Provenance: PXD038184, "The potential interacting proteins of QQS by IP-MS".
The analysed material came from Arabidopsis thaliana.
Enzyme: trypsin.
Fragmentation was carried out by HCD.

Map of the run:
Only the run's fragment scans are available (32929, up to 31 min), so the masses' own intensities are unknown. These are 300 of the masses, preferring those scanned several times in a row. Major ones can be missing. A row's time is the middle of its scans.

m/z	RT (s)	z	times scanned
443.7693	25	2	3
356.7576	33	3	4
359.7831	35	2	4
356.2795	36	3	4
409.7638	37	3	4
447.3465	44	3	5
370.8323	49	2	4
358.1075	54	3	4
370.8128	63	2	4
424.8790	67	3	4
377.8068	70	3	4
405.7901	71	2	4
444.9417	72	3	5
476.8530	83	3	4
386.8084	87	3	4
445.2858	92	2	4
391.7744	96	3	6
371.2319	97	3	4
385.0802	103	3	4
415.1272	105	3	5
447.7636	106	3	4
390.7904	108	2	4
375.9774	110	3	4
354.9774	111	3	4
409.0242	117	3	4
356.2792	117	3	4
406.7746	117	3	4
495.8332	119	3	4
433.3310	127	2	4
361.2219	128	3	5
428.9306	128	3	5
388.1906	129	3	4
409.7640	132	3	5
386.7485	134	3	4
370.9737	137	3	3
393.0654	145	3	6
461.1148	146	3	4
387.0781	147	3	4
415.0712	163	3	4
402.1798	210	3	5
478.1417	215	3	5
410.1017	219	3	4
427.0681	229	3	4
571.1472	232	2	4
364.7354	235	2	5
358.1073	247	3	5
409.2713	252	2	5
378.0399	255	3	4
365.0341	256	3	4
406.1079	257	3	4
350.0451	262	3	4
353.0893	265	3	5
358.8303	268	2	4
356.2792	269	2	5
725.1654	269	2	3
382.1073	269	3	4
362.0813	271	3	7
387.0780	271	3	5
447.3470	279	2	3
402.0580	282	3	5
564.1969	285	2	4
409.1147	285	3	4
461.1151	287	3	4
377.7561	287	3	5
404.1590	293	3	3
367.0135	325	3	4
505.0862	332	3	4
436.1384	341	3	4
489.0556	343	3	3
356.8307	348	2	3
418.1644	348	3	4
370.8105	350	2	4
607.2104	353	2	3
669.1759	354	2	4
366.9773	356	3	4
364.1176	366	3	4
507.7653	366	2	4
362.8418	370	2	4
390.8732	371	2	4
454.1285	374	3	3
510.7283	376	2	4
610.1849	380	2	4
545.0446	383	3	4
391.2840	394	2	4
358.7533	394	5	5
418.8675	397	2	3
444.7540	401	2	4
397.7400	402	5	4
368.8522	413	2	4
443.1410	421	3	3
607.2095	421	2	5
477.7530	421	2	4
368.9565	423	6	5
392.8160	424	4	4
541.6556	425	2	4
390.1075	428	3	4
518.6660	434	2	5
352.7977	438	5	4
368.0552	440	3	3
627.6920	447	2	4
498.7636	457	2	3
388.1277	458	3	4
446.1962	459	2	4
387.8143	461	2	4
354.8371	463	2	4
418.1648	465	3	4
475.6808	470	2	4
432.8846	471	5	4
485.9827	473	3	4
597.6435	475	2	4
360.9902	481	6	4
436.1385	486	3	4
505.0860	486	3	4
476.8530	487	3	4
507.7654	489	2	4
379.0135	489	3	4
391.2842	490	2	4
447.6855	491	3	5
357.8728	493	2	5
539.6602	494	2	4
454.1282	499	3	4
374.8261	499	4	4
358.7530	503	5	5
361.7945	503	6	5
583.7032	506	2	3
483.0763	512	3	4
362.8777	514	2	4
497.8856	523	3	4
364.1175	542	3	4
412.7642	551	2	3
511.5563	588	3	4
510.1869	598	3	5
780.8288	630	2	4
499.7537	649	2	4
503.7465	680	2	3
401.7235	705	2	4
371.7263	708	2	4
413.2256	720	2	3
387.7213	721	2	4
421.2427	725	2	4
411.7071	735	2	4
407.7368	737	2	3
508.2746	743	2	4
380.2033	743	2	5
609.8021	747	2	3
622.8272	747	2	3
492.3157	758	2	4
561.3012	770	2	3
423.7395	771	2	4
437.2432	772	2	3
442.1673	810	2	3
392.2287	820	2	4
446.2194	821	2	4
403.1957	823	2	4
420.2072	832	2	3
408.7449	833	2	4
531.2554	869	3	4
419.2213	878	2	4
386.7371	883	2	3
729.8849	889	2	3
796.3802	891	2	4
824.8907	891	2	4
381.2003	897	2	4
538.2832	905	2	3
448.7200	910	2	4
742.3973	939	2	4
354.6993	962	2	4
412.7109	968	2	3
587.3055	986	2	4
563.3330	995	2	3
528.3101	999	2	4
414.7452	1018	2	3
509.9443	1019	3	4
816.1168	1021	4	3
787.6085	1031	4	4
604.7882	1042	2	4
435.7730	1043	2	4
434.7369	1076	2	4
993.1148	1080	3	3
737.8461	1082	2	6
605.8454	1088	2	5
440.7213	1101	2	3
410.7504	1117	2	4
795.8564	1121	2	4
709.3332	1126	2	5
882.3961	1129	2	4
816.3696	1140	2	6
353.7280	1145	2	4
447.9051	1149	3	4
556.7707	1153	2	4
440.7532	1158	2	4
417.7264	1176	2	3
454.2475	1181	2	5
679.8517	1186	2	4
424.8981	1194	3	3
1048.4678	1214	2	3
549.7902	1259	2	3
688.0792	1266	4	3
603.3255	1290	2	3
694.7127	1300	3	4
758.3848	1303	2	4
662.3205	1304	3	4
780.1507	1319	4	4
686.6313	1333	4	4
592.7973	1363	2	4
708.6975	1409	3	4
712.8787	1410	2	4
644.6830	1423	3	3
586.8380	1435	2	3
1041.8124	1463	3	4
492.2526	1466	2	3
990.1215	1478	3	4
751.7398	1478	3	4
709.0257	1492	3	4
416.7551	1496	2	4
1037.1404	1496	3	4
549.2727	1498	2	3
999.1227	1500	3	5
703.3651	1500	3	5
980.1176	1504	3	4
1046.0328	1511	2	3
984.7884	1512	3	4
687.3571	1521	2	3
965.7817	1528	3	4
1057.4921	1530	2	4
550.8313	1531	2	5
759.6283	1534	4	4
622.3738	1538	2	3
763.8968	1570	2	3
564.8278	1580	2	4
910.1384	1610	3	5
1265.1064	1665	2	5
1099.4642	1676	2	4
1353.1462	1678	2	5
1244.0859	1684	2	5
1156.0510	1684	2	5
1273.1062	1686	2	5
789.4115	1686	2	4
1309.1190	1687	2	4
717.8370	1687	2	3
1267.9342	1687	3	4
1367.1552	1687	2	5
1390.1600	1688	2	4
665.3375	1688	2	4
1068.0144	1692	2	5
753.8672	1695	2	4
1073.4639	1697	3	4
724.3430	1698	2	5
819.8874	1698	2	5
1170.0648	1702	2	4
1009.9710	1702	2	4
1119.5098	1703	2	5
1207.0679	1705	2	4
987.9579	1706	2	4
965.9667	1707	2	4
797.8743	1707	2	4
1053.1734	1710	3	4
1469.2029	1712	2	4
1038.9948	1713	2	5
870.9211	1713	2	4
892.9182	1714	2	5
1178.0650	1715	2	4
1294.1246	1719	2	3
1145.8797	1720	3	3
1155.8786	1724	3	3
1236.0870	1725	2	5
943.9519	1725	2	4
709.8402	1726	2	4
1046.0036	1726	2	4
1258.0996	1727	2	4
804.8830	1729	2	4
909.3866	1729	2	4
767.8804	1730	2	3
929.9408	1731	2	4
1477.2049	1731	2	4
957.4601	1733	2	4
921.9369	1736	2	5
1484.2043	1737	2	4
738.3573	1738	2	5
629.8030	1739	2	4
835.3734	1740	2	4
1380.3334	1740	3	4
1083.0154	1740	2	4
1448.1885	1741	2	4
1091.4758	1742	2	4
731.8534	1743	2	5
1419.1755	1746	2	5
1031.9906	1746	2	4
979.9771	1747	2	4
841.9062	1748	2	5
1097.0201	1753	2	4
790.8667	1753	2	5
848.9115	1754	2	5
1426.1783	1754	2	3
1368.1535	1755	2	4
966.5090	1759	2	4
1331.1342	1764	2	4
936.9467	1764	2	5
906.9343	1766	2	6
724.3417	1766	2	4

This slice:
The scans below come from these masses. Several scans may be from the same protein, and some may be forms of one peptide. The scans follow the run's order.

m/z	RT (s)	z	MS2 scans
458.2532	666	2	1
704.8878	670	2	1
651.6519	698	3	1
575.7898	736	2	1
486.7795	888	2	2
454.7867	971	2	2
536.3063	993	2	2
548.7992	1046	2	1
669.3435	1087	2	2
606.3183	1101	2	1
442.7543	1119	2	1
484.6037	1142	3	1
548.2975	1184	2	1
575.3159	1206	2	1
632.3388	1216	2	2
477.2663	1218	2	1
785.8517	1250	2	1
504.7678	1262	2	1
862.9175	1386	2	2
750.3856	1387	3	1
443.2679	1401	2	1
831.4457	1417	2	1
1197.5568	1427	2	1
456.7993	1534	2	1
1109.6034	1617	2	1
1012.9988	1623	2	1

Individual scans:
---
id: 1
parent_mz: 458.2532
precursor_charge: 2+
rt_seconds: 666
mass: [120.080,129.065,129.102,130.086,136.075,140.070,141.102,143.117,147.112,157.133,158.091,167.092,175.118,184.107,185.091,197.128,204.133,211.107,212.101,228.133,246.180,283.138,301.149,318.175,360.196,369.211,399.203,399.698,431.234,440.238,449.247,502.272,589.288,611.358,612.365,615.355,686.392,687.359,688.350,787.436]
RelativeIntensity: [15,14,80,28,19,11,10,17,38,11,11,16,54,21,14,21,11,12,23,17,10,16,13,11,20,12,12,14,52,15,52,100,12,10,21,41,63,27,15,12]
Fragment assignments: [(175.118, "y1+ +R"), (360.196, "y3+ +AN"), (431.234, "y4+ +A"), (502.272, "y5+ +A"), (615.355, "y6+ +L"), (686.392, "y7+ +A"), (787.436, "y8+ +T"), (301.149, "b3+ +QTA"), (158.091, "y1-NH3+"), (212.101, "b2-H2O+"), (283.138, "b3-H2O+"), (449.247, "precursor-H2O++")]
Match: QTALAAANR (99%)
Protein: Cytidine deaminase 1 (CDA1, O65896)

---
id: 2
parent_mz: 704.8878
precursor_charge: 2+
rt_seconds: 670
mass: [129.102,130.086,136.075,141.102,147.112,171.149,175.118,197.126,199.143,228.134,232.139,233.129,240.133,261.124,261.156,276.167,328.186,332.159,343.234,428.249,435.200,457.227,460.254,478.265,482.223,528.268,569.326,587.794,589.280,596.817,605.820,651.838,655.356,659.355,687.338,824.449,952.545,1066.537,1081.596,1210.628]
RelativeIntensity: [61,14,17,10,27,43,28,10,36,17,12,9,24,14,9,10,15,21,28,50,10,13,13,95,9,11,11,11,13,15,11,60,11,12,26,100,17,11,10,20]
Fragment assignments: [(147.112, "y1+ +K"), (343.234, "y3+ +PV"), (569.326, "y5+ +PE"), (824.449, "y8+ +PAS"), (952.545, "y9+ +K"), (1081.596, "y10+ +E"), (1210.628, "y11+ +E"), (605.820, "y11++"), (655.356, "y12++ +V"), (199.143, "b2+ +VV"), (328.186, "b3+ +E"), (457.227, "b4+ +E"), (1066.537, "b10+"), (129.102, "y1-H2O+"), (130.086, "y1-NH3+"), (596.817, "y11-H2O++"), (171.149, "a2+"), (197.126, "int(PV)"), (482.223, "int(PASPE)")]
Match: VVEEKPASPEPVK (99%)
Protein: Putative clathrin assembly protein At5g35200 (At5g35200, Q9LHS0)

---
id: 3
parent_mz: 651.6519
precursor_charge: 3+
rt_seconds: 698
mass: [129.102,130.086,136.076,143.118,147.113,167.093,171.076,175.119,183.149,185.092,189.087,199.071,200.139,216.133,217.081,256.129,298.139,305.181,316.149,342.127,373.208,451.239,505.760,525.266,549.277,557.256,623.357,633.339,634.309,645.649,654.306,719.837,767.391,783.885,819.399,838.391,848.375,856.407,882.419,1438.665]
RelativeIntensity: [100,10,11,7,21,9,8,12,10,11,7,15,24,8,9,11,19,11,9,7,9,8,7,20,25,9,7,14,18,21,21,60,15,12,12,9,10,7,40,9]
Fragment assignments: [(147.113, "y1+ +K"), (305.181, "y3+ +GT"), (525.266, "y5+ +GY"), (654.306, "y6+ +E"), (767.391, "y7+ +I"), (882.419, "y8+ +D"), (505.760, "y9++ +K"), (549.277, "y10++ +S"), (1438.665, "y13+ +PED"), (719.837, "y13++"), (783.885, "y14++ +K"), (819.399, "y15++ +A"), (217.081, "b2+ +ES"), (316.149, "b3+ +V"), (856.407, "b8+"), (129.102, "y1-H2O+"), (130.086, "y1-NH3+"), (199.071, "b2-H2O+"), (298.139, "b3-H2O+"), (838.391, "b8-H2O+"), (189.087, "a2+"), (645.649, "precursor-H2O+++"), (200.139, "int(AK)"), (216.133, "int(SK)"), (342.127, "int(PED)"), (557.256, "int(PEDSK)"), (136.076, "Imm-Y")]
Match: ESVAKPEDSKDIEGYGTK (99%)
Protein: Flavonol synthase/flavanone 3-hydroxylase (FLS1, Q96330)

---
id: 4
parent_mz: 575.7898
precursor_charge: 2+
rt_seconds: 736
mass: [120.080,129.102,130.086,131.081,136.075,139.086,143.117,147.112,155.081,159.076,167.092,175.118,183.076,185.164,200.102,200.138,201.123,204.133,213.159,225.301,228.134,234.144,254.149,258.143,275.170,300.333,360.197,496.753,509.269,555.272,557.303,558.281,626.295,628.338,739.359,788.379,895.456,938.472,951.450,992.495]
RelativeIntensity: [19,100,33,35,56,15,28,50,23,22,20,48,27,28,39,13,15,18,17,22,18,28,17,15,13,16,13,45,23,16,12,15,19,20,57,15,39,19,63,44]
Fragment assignments: [(147.112, "y1+ +K"), (275.170, "y2+ +Q"), (509.269, "y4+ +AY"), (739.359, "y6+ +TE"), (895.456, "y8+ +GV"), (992.495, "y9+ +P"), (496.753, "y9++"), (159.076, "b1+ +(cam)-T"), (129.102, "y1-H2O+"), (130.086, "y1-NH3+"), (258.143, "y2-NH3+"), (131.081, "a1+"), (228.134, "a2+"), (254.149, "int(PGV)"), (555.272, "int(PGVTEA)"), (136.075, "Imm-Y")]
Match: (cam)-TPGVTEAYQK (90%)
Protein: Acetyl-coenzyme A carboxylase carboxyl transferase subunit alpha, chloroplastic (CAC3, Q9LD43)

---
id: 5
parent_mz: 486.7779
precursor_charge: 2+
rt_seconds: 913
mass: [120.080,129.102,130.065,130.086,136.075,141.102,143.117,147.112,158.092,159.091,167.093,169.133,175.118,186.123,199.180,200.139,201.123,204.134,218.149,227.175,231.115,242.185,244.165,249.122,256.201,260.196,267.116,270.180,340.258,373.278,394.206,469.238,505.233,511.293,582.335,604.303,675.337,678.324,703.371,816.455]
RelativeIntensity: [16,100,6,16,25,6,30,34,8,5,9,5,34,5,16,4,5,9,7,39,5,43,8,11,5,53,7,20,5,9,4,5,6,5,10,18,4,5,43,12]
Fragment assignments: [(175.118, "y1+ +R"), (505.233, "y4+ +TND"), (604.303, "y5+ +V"), (703.371, "y6+ +V"), (816.455, "y7+ +L"), (270.180, "b2+ +(cam)-VL"), (158.092, "y1-NH3+"), (129.102, "a1+"), (242.185, "a2+"), (201.123, "int(VT)")]
Match: (cam)-VLVVTNDR (85%)
Protein: 3-dehydroquinate synthase, chloroplastic (DHQS, Q8VYV7)

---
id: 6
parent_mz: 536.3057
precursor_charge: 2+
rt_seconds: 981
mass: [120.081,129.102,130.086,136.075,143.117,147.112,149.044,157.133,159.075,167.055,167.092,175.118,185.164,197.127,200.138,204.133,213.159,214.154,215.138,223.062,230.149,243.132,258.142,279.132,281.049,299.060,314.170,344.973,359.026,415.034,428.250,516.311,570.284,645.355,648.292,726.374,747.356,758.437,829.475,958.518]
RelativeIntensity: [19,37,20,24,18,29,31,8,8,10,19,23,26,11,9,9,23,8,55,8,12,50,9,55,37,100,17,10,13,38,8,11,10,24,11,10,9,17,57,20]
Fragment assignments: [(147.112, "y1+ +K"), (516.311, "y4+ +QQI"), (645.355, "y5+ +E"), (758.437, "y6+ +L"), (829.475, "y7+ +A"), (958.518, "y8+ +E"), (243.132, "b2+ +IE"), (314.170, "b3+ +A"), (129.102, "y1-H2O+"), (130.086, "y1-NH3+"), (215.138, "a2+")]
Match: IEALEQQIK (99%)
Protein: Acetyl-coenzyme A carboxylase carboxyl transferase subunit alpha, chloroplastic (CAC3, Q9LD43)

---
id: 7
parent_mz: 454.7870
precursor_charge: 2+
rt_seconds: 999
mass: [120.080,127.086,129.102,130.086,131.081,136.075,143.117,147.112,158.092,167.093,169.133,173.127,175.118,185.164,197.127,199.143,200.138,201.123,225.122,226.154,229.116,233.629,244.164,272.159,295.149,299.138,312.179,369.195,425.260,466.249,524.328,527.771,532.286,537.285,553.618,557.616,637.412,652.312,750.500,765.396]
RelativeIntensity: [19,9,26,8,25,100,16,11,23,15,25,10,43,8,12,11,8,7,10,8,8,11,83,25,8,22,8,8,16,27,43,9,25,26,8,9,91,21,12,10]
Fragment assignments: [(175.118, "y1+ +R"), (312.179, "y2+ +H"), (425.260, "y3+ +I"), (524.328, "y4+ +V"), (637.412, "y5+ +I"), (750.500, "y6+ +L"), (272.159, "b2+ +(cam)-TL"), (158.092, "y1-NH3+"), (295.149, "y2-NH3+"), (131.081, "a1+"), (244.164, "a2+")]
Match: (cam)-TLIVIHR (85%)
Protein: Putative clathrin assembly protein At5g35200 (At5g35200, Q9LHS0) (or a close relative)

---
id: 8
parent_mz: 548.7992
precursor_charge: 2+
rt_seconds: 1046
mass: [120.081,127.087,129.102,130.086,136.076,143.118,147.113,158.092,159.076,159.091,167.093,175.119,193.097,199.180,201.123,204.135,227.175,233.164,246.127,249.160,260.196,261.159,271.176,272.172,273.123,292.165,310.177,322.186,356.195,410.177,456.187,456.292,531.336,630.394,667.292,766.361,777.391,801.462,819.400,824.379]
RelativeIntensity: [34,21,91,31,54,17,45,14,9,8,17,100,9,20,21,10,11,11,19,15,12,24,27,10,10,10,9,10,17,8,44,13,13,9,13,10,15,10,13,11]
Fragment assignments: [(147.113, "y1+ +K"), (260.196, "y2+ +L"), (801.462, "y7+"), (159.076, "b1+ +(cam)-T"), (410.177, "b3+ +HN"), (667.292, "b5+ +WA"), (766.361, "b6+ +V"), (129.102, "y1-H2O+"), (130.086, "y1-NH3+"), (159.091, "Imm-W")]
Match: (cam)-THNWAVALK (80%); else TH(cam)NWAVALK (5%)
The fragments leave the site open.
Protein: Putative clathrin assembly protein At5g35200 (At5g35200, Q9LHS0)

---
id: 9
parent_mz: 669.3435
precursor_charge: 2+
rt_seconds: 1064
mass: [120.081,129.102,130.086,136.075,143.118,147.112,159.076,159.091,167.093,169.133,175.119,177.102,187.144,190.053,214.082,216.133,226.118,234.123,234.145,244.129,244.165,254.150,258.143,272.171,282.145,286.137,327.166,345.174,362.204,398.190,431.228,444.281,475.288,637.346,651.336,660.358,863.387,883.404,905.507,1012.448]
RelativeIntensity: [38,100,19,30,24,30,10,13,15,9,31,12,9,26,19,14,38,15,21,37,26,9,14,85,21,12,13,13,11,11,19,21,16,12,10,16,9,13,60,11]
Fragment assignments: [(147.112, "y1+ +K"), (234.145, "y2+ +S"), (362.204, "y3+ +Q"), (475.288, "y4+ +I"), (905.507, "y8+"), (190.053, "b1+ +(ac)-M(ox)"), (863.387, "b7+"), (129.102, "y1-H2O+"), (130.086, "y1-NH3+"), (216.133, "y2-H2O+"), (345.174, "y3-NH3+"), (637.346, "precursor-CH4SO++"), (431.228, "int(PSFV)"), (120.081, "Imm-F")]
Match: (ac)-M(ox)DKPSFVIQSK (99%)
Protein: Cytidine deaminase 1 (CDA1, O65896)

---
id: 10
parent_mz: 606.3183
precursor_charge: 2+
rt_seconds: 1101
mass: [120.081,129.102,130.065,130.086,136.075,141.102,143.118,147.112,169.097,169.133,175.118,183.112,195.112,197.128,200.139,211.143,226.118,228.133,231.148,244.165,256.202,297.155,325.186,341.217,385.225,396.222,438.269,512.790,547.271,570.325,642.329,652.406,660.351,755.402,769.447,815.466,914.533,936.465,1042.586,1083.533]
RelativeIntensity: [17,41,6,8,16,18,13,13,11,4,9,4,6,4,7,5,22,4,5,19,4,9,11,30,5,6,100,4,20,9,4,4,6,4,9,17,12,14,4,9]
Fragment assignments: [(147.112, "y1+ +K"), (547.271, "y5+"), (660.351, "y6+ +L"), (1083.533, "y9+ +FFE"), (129.102, "y1-H2O+"), (130.086, "y1-NH3+"), (120.081, "Imm-F")]
Match: KFFELPSSEK (99%)
Protein: Flavonol synthase/flavanone 3-hydroxylase (FLS1, Q96330)

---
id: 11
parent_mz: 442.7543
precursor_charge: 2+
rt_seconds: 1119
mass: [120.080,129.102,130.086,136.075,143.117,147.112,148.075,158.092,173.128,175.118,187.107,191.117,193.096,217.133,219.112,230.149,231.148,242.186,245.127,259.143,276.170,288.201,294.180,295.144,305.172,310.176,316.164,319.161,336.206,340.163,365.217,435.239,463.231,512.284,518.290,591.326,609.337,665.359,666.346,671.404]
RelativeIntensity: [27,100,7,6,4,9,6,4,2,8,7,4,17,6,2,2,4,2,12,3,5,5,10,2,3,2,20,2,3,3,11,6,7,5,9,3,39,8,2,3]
Fragment assignments: [(147.112, "y1+ +K"), (294.180, "y2+ +F"), (365.217, "y3+ +A"), (512.284, "y4+ +F"), (609.337, "y5+ +P"), (305.172, "y5++"), (276.170, "b2+ +FK"), (591.326, "b5+ +PFA"), (129.102, "y1-H2O+"), (130.086, "y1-NH3+"), (259.143, "b2-NH3+"), (316.164, "int(PFA)"), (463.231, "int(PFAF)"), (120.080, "Imm-F")]
Match: FKPFAFK (98%)
Protein: Flavonol synthase/flavanone 3-hydroxylase (FLS1, Q96330)

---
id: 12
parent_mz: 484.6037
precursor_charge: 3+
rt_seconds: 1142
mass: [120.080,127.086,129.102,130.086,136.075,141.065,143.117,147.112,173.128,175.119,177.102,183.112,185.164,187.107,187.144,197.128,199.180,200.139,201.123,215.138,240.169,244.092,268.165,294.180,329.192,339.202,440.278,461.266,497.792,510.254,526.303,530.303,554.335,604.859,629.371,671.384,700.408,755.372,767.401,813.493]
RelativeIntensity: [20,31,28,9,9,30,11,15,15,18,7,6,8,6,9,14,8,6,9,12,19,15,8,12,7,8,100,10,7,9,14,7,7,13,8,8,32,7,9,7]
Fragment assignments: [(175.119, "y1+ +R"), (329.192, "y3+ +PG"), (440.278, "y8++"), (497.792, "y9++ +D"), (554.335, "y10++ +L"), (604.859, "y11++ +T"), (244.092, "b2+ +(cam)-AD")]
Match: (cam)-ADTLDPALLRPGR (40%); else AD(cam)TLDPALLRPGR (35%)
The fragments leave the site open.
Protein: 26S proteasome regulatory subunit 6B homolog (RPT3, Q9SEI4), if the peptide is right

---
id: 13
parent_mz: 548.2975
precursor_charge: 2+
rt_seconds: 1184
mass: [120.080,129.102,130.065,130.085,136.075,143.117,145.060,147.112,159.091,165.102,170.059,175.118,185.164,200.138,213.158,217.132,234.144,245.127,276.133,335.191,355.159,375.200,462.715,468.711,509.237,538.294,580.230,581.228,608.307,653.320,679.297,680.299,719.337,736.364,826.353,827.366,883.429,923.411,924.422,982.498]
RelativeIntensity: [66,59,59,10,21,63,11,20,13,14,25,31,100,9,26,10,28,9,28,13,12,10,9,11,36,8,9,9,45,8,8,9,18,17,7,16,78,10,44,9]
Fragment assignments: [(147.112, "y1+ +K"), (234.144, "y2+ +S"), (335.191, "y3+ +T"), (509.237, "y4+ +C(pam)"), (608.307, "y5+ +V"), (736.364, "y6+ +Q"), (883.429, "y7+ +F"), (982.498, "y8+ +V"), (213.158, "b2+ +LV"), (129.102, "y1-H2O+"), (130.085, "y1-NH3+"), (719.337, "y6-NH3+"), (185.164, "a2+"), (276.133, "int(FQ)"), (375.200, "int(VFQ)"), (120.080, "Imm-F")]
Match: LVFQVC(pam)TSK (90%)
Protein: 26S proteasome regulatory subunit 6B homolog (RPT3, Q9SEI4)

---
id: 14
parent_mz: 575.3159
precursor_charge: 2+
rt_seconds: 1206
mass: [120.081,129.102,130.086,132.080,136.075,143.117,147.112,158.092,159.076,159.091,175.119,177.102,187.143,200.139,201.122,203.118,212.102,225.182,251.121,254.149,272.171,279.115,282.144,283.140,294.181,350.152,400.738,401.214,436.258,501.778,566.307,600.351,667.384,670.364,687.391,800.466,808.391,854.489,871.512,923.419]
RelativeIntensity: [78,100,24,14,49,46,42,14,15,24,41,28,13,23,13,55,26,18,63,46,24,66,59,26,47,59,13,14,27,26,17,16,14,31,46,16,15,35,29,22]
Fragment assignments: [(175.119, "y1+ +R"), (272.171, "y2+ +P"), (600.351, "y5+ +ATR"), (687.391, "y6+ +S"), (800.466, "y7+ +I"), (400.738, "y7++"), (871.512, "y8+ +A"), (436.258, "y8++"), (501.778, "y9++ +M"), (279.115, "b2+ +FM"), (350.152, "b3+ +A"), (158.092, "y1-NH3+"), (670.364, "y6-NH3+"), (854.489, "y8-NH3+"), (251.121, "a2+"), (566.307, "precursor-H2O++"), (159.076, "int(SA)"), (201.122, "int(IS)"), (120.081, "Imm-F")]
Match: FMAISATRPR (99%)
Protein: Putative clathrin assembly protein At5g35200 (At5g35200, Q9LHS0)

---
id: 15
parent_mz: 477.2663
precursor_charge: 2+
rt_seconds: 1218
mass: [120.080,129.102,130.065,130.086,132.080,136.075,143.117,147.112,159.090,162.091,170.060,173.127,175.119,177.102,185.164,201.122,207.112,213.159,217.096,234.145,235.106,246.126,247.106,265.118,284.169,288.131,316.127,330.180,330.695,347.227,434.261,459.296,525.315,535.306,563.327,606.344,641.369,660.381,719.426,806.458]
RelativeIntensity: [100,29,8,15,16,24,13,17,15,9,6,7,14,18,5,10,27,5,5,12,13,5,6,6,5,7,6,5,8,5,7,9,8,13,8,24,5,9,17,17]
Fragment assignments: [(147.112, "y1+ +K"), (234.145, "y2+ +S"), (347.227, "y3+ +L"), (434.261, "y4+ +S"), (535.306, "y5+ +T"), (606.344, "y6+ +A"), (719.426, "y7+ +L"), (806.458, "y8+ +S"), (235.106, "b2+ +FS"), (129.102, "y1-H2O+"), (130.086, "y1-NH3+"), (217.096, "b2-H2O+"), (330.180, "b3-H2O+"), (207.112, "a2+"), (173.127, "int(SL-CO)"), (201.122, "int(SL)"), (120.080, "Imm-F")]
Match: FSLATSLSK (99%)
Protein: Alkane hydroxylase MAH1-like (C24_LOCUS20706, A0A5S9Y299)

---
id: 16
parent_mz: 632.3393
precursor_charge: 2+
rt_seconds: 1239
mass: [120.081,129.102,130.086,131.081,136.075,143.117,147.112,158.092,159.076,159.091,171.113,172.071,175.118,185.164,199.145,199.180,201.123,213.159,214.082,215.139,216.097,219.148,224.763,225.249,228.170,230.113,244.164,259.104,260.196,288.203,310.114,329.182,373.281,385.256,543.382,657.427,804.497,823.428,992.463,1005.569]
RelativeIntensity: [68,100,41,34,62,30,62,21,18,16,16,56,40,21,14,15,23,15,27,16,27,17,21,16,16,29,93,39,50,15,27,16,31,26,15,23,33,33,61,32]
Fragment assignments: [(147.112, "y1+ +K"), (260.196, "y2+ +L"), (373.281, "y3+ +I"), (543.382, "y5+ +AV"), (657.427, "y6+ +N"), (804.497, "y7+ +F"), (1005.569, "y9+ +SN"), (259.104, "b2+ +(cam)-SN"), (129.102, "y1-H2O+"), (130.086, "y1-NH3+"), (120.081, "Imm-F")]
Match: (cam)-SNSNFNAVILK (70%)
Protein: Large ribosomal subunit protein eL18x (RPL18C, Q940B0), if the peptide is right

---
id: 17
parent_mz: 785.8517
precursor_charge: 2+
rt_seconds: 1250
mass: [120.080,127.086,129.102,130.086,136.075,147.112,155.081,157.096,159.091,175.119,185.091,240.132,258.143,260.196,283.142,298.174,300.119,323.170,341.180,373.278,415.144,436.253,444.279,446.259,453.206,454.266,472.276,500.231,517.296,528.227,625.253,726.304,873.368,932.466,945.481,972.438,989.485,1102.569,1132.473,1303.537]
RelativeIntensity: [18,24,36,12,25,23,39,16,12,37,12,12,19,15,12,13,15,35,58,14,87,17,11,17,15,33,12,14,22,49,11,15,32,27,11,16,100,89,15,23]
Fragment assignments: [(175.119, "y1+ +R"), (453.206, "y3+ +YD"), (625.253, "y5+ +GD"), (726.304, "y6+ +T"), (873.368, "y7+ +F"), (972.438, "y8+ +V"), (1132.473, "y9+ +C(cam)"), (1303.537, "y11+ +GN"), (155.081, "b2+ +GP"), (127.086, "a2+"), (120.080, "Imm-F"), (136.075, "Imm-Y")]
Match: GPLGNC(cam)VFTGDYDR (99%)
Protein: 3-dehydroquinate synthase, chloroplastic (DHQS, Q8VYV7)

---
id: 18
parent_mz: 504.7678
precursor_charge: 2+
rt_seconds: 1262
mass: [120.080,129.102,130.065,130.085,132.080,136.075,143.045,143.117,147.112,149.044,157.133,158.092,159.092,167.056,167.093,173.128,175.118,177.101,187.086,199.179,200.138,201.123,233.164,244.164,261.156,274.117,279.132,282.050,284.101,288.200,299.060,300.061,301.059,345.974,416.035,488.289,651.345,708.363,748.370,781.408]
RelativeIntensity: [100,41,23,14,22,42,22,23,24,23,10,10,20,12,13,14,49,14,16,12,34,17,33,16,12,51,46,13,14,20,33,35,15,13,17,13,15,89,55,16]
Fragment assignments: [(175.118, "y1+ +R"), (748.370, "y7+"), (261.156, "b2+ +FL"), (158.092, "y1-NH3+"), (233.164, "a2+"), (120.080, "Imm-F")]
Match: FLSFNAGPR (90%)
Protein: Alkane hydroxylase MAH1-like (C24_LOCUS20706, A0A5S9Y299)

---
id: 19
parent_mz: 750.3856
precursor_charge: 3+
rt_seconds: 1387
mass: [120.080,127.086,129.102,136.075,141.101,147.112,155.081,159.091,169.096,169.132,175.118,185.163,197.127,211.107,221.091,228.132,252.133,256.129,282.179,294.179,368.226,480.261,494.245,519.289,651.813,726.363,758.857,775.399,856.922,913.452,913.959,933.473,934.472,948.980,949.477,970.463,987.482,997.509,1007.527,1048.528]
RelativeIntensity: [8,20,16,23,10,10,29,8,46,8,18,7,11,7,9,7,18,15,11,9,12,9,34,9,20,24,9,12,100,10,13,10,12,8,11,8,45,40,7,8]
Fragment assignments: [(175.118, "y1+ +R"), (775.399, "y6+"), (987.482, "y8+ +PD"), (494.245, "y8++"), (651.813, "y11++ +LSD"), (758.857, "y13++ +VD"), (856.922, "y15++ +PV"), (913.452, "y16++ +I"), (948.980, "y17++ +A"), (997.509, "y18++ +P"), (155.081, "b2+ +GP"), (256.129, "b3+ +T"), (970.463, "y8-NH3+"), (519.289, "b6-H2O+"), (127.086, "a2+"), (228.132, "a3+"), (141.101, "int(PA-CO)"), (169.096, "int(PA)"), (169.132, "int(PV-CO)"), (197.127, "int(PV)"), (282.179, "int(PAI)"), (913.959, "y16++ isotope"), (949.477, "y17++ isotope")]
Match: GPTPAIPVVDLSDPDEESVRR (99%)
Protein: Flavonol synthase/flavanone 3-hydroxylase (FLS1, Q96330)

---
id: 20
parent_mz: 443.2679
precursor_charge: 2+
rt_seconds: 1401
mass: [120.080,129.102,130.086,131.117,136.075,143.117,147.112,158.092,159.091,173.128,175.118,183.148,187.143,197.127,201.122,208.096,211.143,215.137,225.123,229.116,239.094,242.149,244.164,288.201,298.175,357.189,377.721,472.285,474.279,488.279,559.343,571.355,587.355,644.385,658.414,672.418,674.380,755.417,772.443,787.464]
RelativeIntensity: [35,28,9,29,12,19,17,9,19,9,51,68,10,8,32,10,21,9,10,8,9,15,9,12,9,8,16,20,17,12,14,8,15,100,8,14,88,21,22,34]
Fragment assignments: [(175.118, "y1+ +R"), (288.201, "y2+ +L"), (474.279, "y3+ +W"), (644.385, "y5+ +GL"), (772.443, "y6+ +Q"), (242.149, "b2+ +LQ"), (158.092, "y1-NH3+"), (755.417, "y6-NH3+"), (225.123, "b2-NH3+"), (357.189, "int(GLW)"), (159.091, "Imm-W")]
Match: LQGLWLR (99%)
Protein: DENN domain and WD repeat-containing protein SCD1 (SCD1, Q8RXA7)

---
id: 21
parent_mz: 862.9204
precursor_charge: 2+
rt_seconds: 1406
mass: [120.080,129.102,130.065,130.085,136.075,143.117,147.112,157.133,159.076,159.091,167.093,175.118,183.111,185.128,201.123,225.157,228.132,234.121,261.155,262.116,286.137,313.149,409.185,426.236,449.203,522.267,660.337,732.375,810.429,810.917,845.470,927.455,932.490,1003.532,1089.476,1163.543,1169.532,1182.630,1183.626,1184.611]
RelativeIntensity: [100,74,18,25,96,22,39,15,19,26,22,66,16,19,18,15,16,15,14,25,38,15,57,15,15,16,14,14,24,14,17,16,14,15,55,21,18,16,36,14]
Fragment assignments: [(175.118, "y1+ +R"), (732.375, "y6+"), (845.470, "y7+ +I"), (932.490, "y8+ +S"), (1003.532, "y9+ +A"), (185.128, "b2+ +AL"), (522.267, "y10-NH3++"), (157.133, "a2+"), (136.075, "Imm-Y")]
Match: ALYDSDGASIEESVLR (90%)
Protein: Galacturonosyltransferase 8 (GAUT8, Q9LSG3)

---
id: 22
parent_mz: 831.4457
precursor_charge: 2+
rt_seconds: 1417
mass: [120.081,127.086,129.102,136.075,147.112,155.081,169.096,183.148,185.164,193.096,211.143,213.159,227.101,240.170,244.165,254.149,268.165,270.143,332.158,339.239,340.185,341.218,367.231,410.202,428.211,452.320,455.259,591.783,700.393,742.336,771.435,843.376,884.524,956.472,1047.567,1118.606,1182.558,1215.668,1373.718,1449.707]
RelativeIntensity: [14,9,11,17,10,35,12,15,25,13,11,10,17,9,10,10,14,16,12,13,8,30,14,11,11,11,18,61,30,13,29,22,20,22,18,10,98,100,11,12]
Fragment assignments: [(147.112, "y1+ +K"), (244.165, "y2+ +P"), (341.218, "y3+ +P"), (455.259, "y4+ +N"), (742.336, "y7+ +GDD"), (843.376, "y8+ +T"), (956.472, "y9+ +L"), (1182.558, "y11+ +PE"), (591.783, "y11++"), (1449.707, "y14+ +GPL"), (213.159, "b2+ +IV"), (367.231, "b4+ +GP"), (129.102, "y1-H2O+"), (185.164, "a2+"), (339.239, "a4+"), (127.086, "int(GP-CO)"), (155.081, "int(GP)"), (183.148, "int(PL-CO)"), (211.143, "int(PL)"), (227.101, "int(PE)"), (254.149, "int(VGP)"), (268.165, "int(GPL)"), (340.185, "int(LPE)")]
Match: IVGPLPELTGDDNPPK (90%)
Protein: Flavonol synthase/flavanone 3-hydroxylase (FLS1, Q96330)

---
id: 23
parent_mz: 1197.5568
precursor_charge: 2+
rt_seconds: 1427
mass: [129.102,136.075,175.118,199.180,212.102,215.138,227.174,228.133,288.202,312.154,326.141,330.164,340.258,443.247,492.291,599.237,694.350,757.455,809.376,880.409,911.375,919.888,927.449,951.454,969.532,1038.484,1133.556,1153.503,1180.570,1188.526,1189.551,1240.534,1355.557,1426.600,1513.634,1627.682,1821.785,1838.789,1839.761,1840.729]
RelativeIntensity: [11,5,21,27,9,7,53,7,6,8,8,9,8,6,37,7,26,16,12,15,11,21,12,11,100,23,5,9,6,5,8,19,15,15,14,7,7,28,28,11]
Fragment assignments: [(175.118, "y1+ +R"), (288.202, "y2+ +L"), (492.291, "y4+ +GF"), (694.350, "y6+ +SD"), (809.376, "y7+ +D"), (880.409, "y8+ +A"), (951.454, "y9+ +A"), (1038.484, "y10+ +S"), (1153.503, "y11+ +D"), (1240.534, "y12+ +S"), (1355.557, "y13+ +D"), (1426.600, "y14+ +A"), (1513.634, "y15+ +S"), (1627.682, "y16+ +N"), (1838.789, "y18+ +PN"), (919.888, "y18++"), (227.174, "b2+ +IL"), (340.258, "b3+ +I"), (911.375, "y18-NH3++"), (199.180, "a2+"), (212.102, "int(PN)"), (215.138, "int(IT)"), (312.154, "int(ITD-H2O)"), (330.164, "int(ITD)"), (443.247, "int(LITD)"), (599.237, "int(PNNSAD)")]
Match: ILITDPNNSADSDSAADSDGFLR (99%)
Protein: Cytidine deaminase 1 (CDA1, O65896)

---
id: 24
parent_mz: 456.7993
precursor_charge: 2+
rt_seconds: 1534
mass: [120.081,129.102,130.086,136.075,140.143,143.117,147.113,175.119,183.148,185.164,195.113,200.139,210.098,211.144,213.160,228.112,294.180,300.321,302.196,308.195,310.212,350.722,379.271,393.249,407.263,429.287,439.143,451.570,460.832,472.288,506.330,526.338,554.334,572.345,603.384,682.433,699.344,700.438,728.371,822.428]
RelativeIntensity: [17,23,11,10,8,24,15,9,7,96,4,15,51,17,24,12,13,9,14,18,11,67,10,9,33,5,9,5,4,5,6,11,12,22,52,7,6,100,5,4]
Fragment assignments: [(147.113, "y1+ +K"), (294.180, "y2+ +F"), (393.249, "y3+ +V"), (506.330, "y4+ +L"), (603.384, "y5+ +P"), (302.196, "y5++"), (700.438, "y6+ +P"), (350.722, "y6++"), (213.160, "b2+ +VL"), (310.212, "b3+ +P"), (407.263, "b4+ +P"), (129.102, "y1-H2O+"), (130.086, "y1-NH3+"), (185.164, "a2+"), (379.271, "a4+"), (183.148, "int(LP-CO)"), (195.113, "int(PP)"), (211.144, "int(LP)"), (308.195, "int(LPP)"), (554.334, "int(PPLVF)"), (120.081, "Imm-F")]
Match: VLPPLVFK (99%)
Protein: Protein RETICULATA-RELATED 3, chloroplastic (RER3, Q9C9Z2)

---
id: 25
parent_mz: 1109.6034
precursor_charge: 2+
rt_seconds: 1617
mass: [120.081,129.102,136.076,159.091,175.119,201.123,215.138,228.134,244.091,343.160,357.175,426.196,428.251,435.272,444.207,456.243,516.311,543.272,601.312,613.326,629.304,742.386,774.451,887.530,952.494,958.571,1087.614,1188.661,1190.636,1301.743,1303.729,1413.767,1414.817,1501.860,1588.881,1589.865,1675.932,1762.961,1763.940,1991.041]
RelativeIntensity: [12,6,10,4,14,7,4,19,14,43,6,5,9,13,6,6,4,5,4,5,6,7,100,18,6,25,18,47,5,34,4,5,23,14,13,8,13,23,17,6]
Fragment assignments: [(175.119, "y1+ +R"), (435.272, "y3+ +FI"), (774.451, "y6+ +PLE"), (887.530, "y7+ +I"), (958.571, "y8+ +A"), (1087.614, "y9+ +E"), (1188.661, "y10+ +T"), (1301.743, "y11+ +L"), (1414.817, "y12+ +L"), (1501.860, "y13+ +S"), (1588.881, "y14+ +S"), (1675.932, "y15+ +S"), (1762.961, "y16+ +S"), (1991.041, "y18+ +DI"), (228.134, "b2+ +VQ"), (343.160, "b3+ +D"), (456.243, "b4+ +I"), (543.272, "b5+ +S"), (428.251, "a4+"), (201.123, "int(IS)"), (215.138, "int(LT)"), (244.091, "int(QD)"), (357.175, "int(QDI)"), (444.207, "int(QDIS)"), (120.081, "Imm-F")]
Match: VQDISSSSLLTEAIPLEFIR (99%)
Protein: Flavonol synthase/flavanone 3-hydroxylase (FLS1, Q96330)

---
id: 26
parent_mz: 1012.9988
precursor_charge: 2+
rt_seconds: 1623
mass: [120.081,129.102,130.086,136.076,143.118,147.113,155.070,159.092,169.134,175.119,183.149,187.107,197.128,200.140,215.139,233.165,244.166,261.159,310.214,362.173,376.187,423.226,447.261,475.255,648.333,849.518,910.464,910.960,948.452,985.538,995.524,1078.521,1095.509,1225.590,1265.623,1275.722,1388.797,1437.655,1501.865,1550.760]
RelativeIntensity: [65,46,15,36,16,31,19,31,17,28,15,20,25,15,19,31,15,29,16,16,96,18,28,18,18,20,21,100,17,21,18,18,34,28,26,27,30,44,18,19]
Fragment assignments: [(147.113, "y1+ +K"), (648.333, "y5+"), (948.452, "y8+ +NAD"), (1095.509, "y9+ +F"), (1265.623, "y11+ +GI"), (1437.655, "y13+ +GD"), (1550.760, "y14+ +L"), (261.159, "b2+ +LF"), (376.187, "b3+ +D"), (475.255, "b4+ +V"), (129.102, "y1-H2O+"), (130.086, "y1-NH3+"), (233.165, "a2+"), (447.261, "a4+"), (362.173, "int(FDV)"), (120.081, "Imm-F"), (159.092, "Imm-W")]
Match: LFDVLGDGIFNADSDLWK (99%)
Protein: Alkane hydroxylase MAH1-like (C24_LOCUS20706, A0A5S9Y299)

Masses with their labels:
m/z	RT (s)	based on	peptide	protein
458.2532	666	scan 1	QTALAAANR	CDA1
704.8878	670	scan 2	VVEEKPASPEPVK	At5g35200
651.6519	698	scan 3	ESVAKPEDSKDIEGYGTK	FLS1
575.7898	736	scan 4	(cam)-TPGVTEAYQK	CAC3
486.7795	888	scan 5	(cam)-VLVVTNDR	DHQS
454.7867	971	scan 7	(cam)-TLIVIHR	At5g35200 (or a close relative)
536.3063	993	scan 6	IEALEQQIK	CAC3
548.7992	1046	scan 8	(cam)-THNWAVALK (site uncertain)	At5g35200
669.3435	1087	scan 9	(ac)-M(ox)DKPSFVIQSK	CDA1
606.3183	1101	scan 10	KFFELPSSEK	FLS1
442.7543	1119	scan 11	FKPFAFK	FLS1
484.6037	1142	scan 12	(cam)-ADTLDPALLRPGR (only a guess)	RPT3, if the peptide is right
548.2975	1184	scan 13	LVFQVC(pam)TSK	RPT3
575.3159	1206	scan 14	FMAISATRPR	At5g35200
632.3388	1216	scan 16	(cam)-SNSNFNAVILK (uncertain)	RPL18C, if the peptide is right
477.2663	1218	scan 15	FSLATSLSK	Alkane hydroxylase MAH1-like (A0A5S9Y299)
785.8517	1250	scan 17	GPLGNC(cam)VFTGDYDR	DHQS
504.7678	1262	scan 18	FLSFNAGPR	Alkane hydroxylase MAH1-like (A0A5S9Y299)
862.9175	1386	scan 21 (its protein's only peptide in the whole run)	ALYDSDGASIEESVLR	GAUT8 (rests on one peptide)
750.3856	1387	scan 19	GPTPAIPVVDLSDPDEESVRR	FLS1
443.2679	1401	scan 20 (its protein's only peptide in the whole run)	LQGLWLR	SCD1 (rests on one peptide)
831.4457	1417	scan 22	IVGPLPELTGDDNPPK	FLS1
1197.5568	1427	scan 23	ILITDPNNSADSDSAADSDGFLR	CDA1
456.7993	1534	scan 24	VLPPLVFK	RER3
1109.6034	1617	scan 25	VQDISSSSLLTEAIPLEFIR	FLS1
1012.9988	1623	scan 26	LFDVLGDGIFNADSDLWK	Alkane hydroxylase MAH1-like (A0A5S9Y299)

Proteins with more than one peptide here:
- Scans 1, 9 and 23: 3 peptides of Cytidine deaminase 1 (CDA1, O65896). These scans cover residues 1-11, 122-144 and 195-203 of its 301 residues.
- Scans 2, 7, 8 and 14: 4 peptides of Putative clathrin assembly protein At5g35200 (At5g35200, Q9LHS0). These scans cover residues 60-69, 86-101 and 335-347 of its 544 residues. 1 of the peptides could also come from a close relative.
- Scans 3, 10, 11, 19, 22 and 25: 6 peptides of Flavonol synthase/flavanone 3-hydroxylase (FLS1, Q96330). These scans cover residues 6-25, 38-58, 91-118 and 301-323 of its 336 residues.
- Scans 4 and 6: 2 peptides of Acetyl-coenzyme A carboxylase carboxyl transferase subunit alpha, chloroplastic (CAC3, Q9LD43). These scans cover residues 689-707 of its 769 residues.
- Scans 5 and 17: 2 peptides of 3-dehydroquinate synthase, chloroplastic (DHQS, Q8VYV7). These scans cover residues 114-121 and 416-429 of its 442 residues.
- Scans 15, 18 and 26: 3 peptides of Alkane hydroxylase MAH1-like (C24_LOCUS20706, A0A5S9Y299). These scans cover residues 108-125, 143-151 and 451-459 of its 516 residues.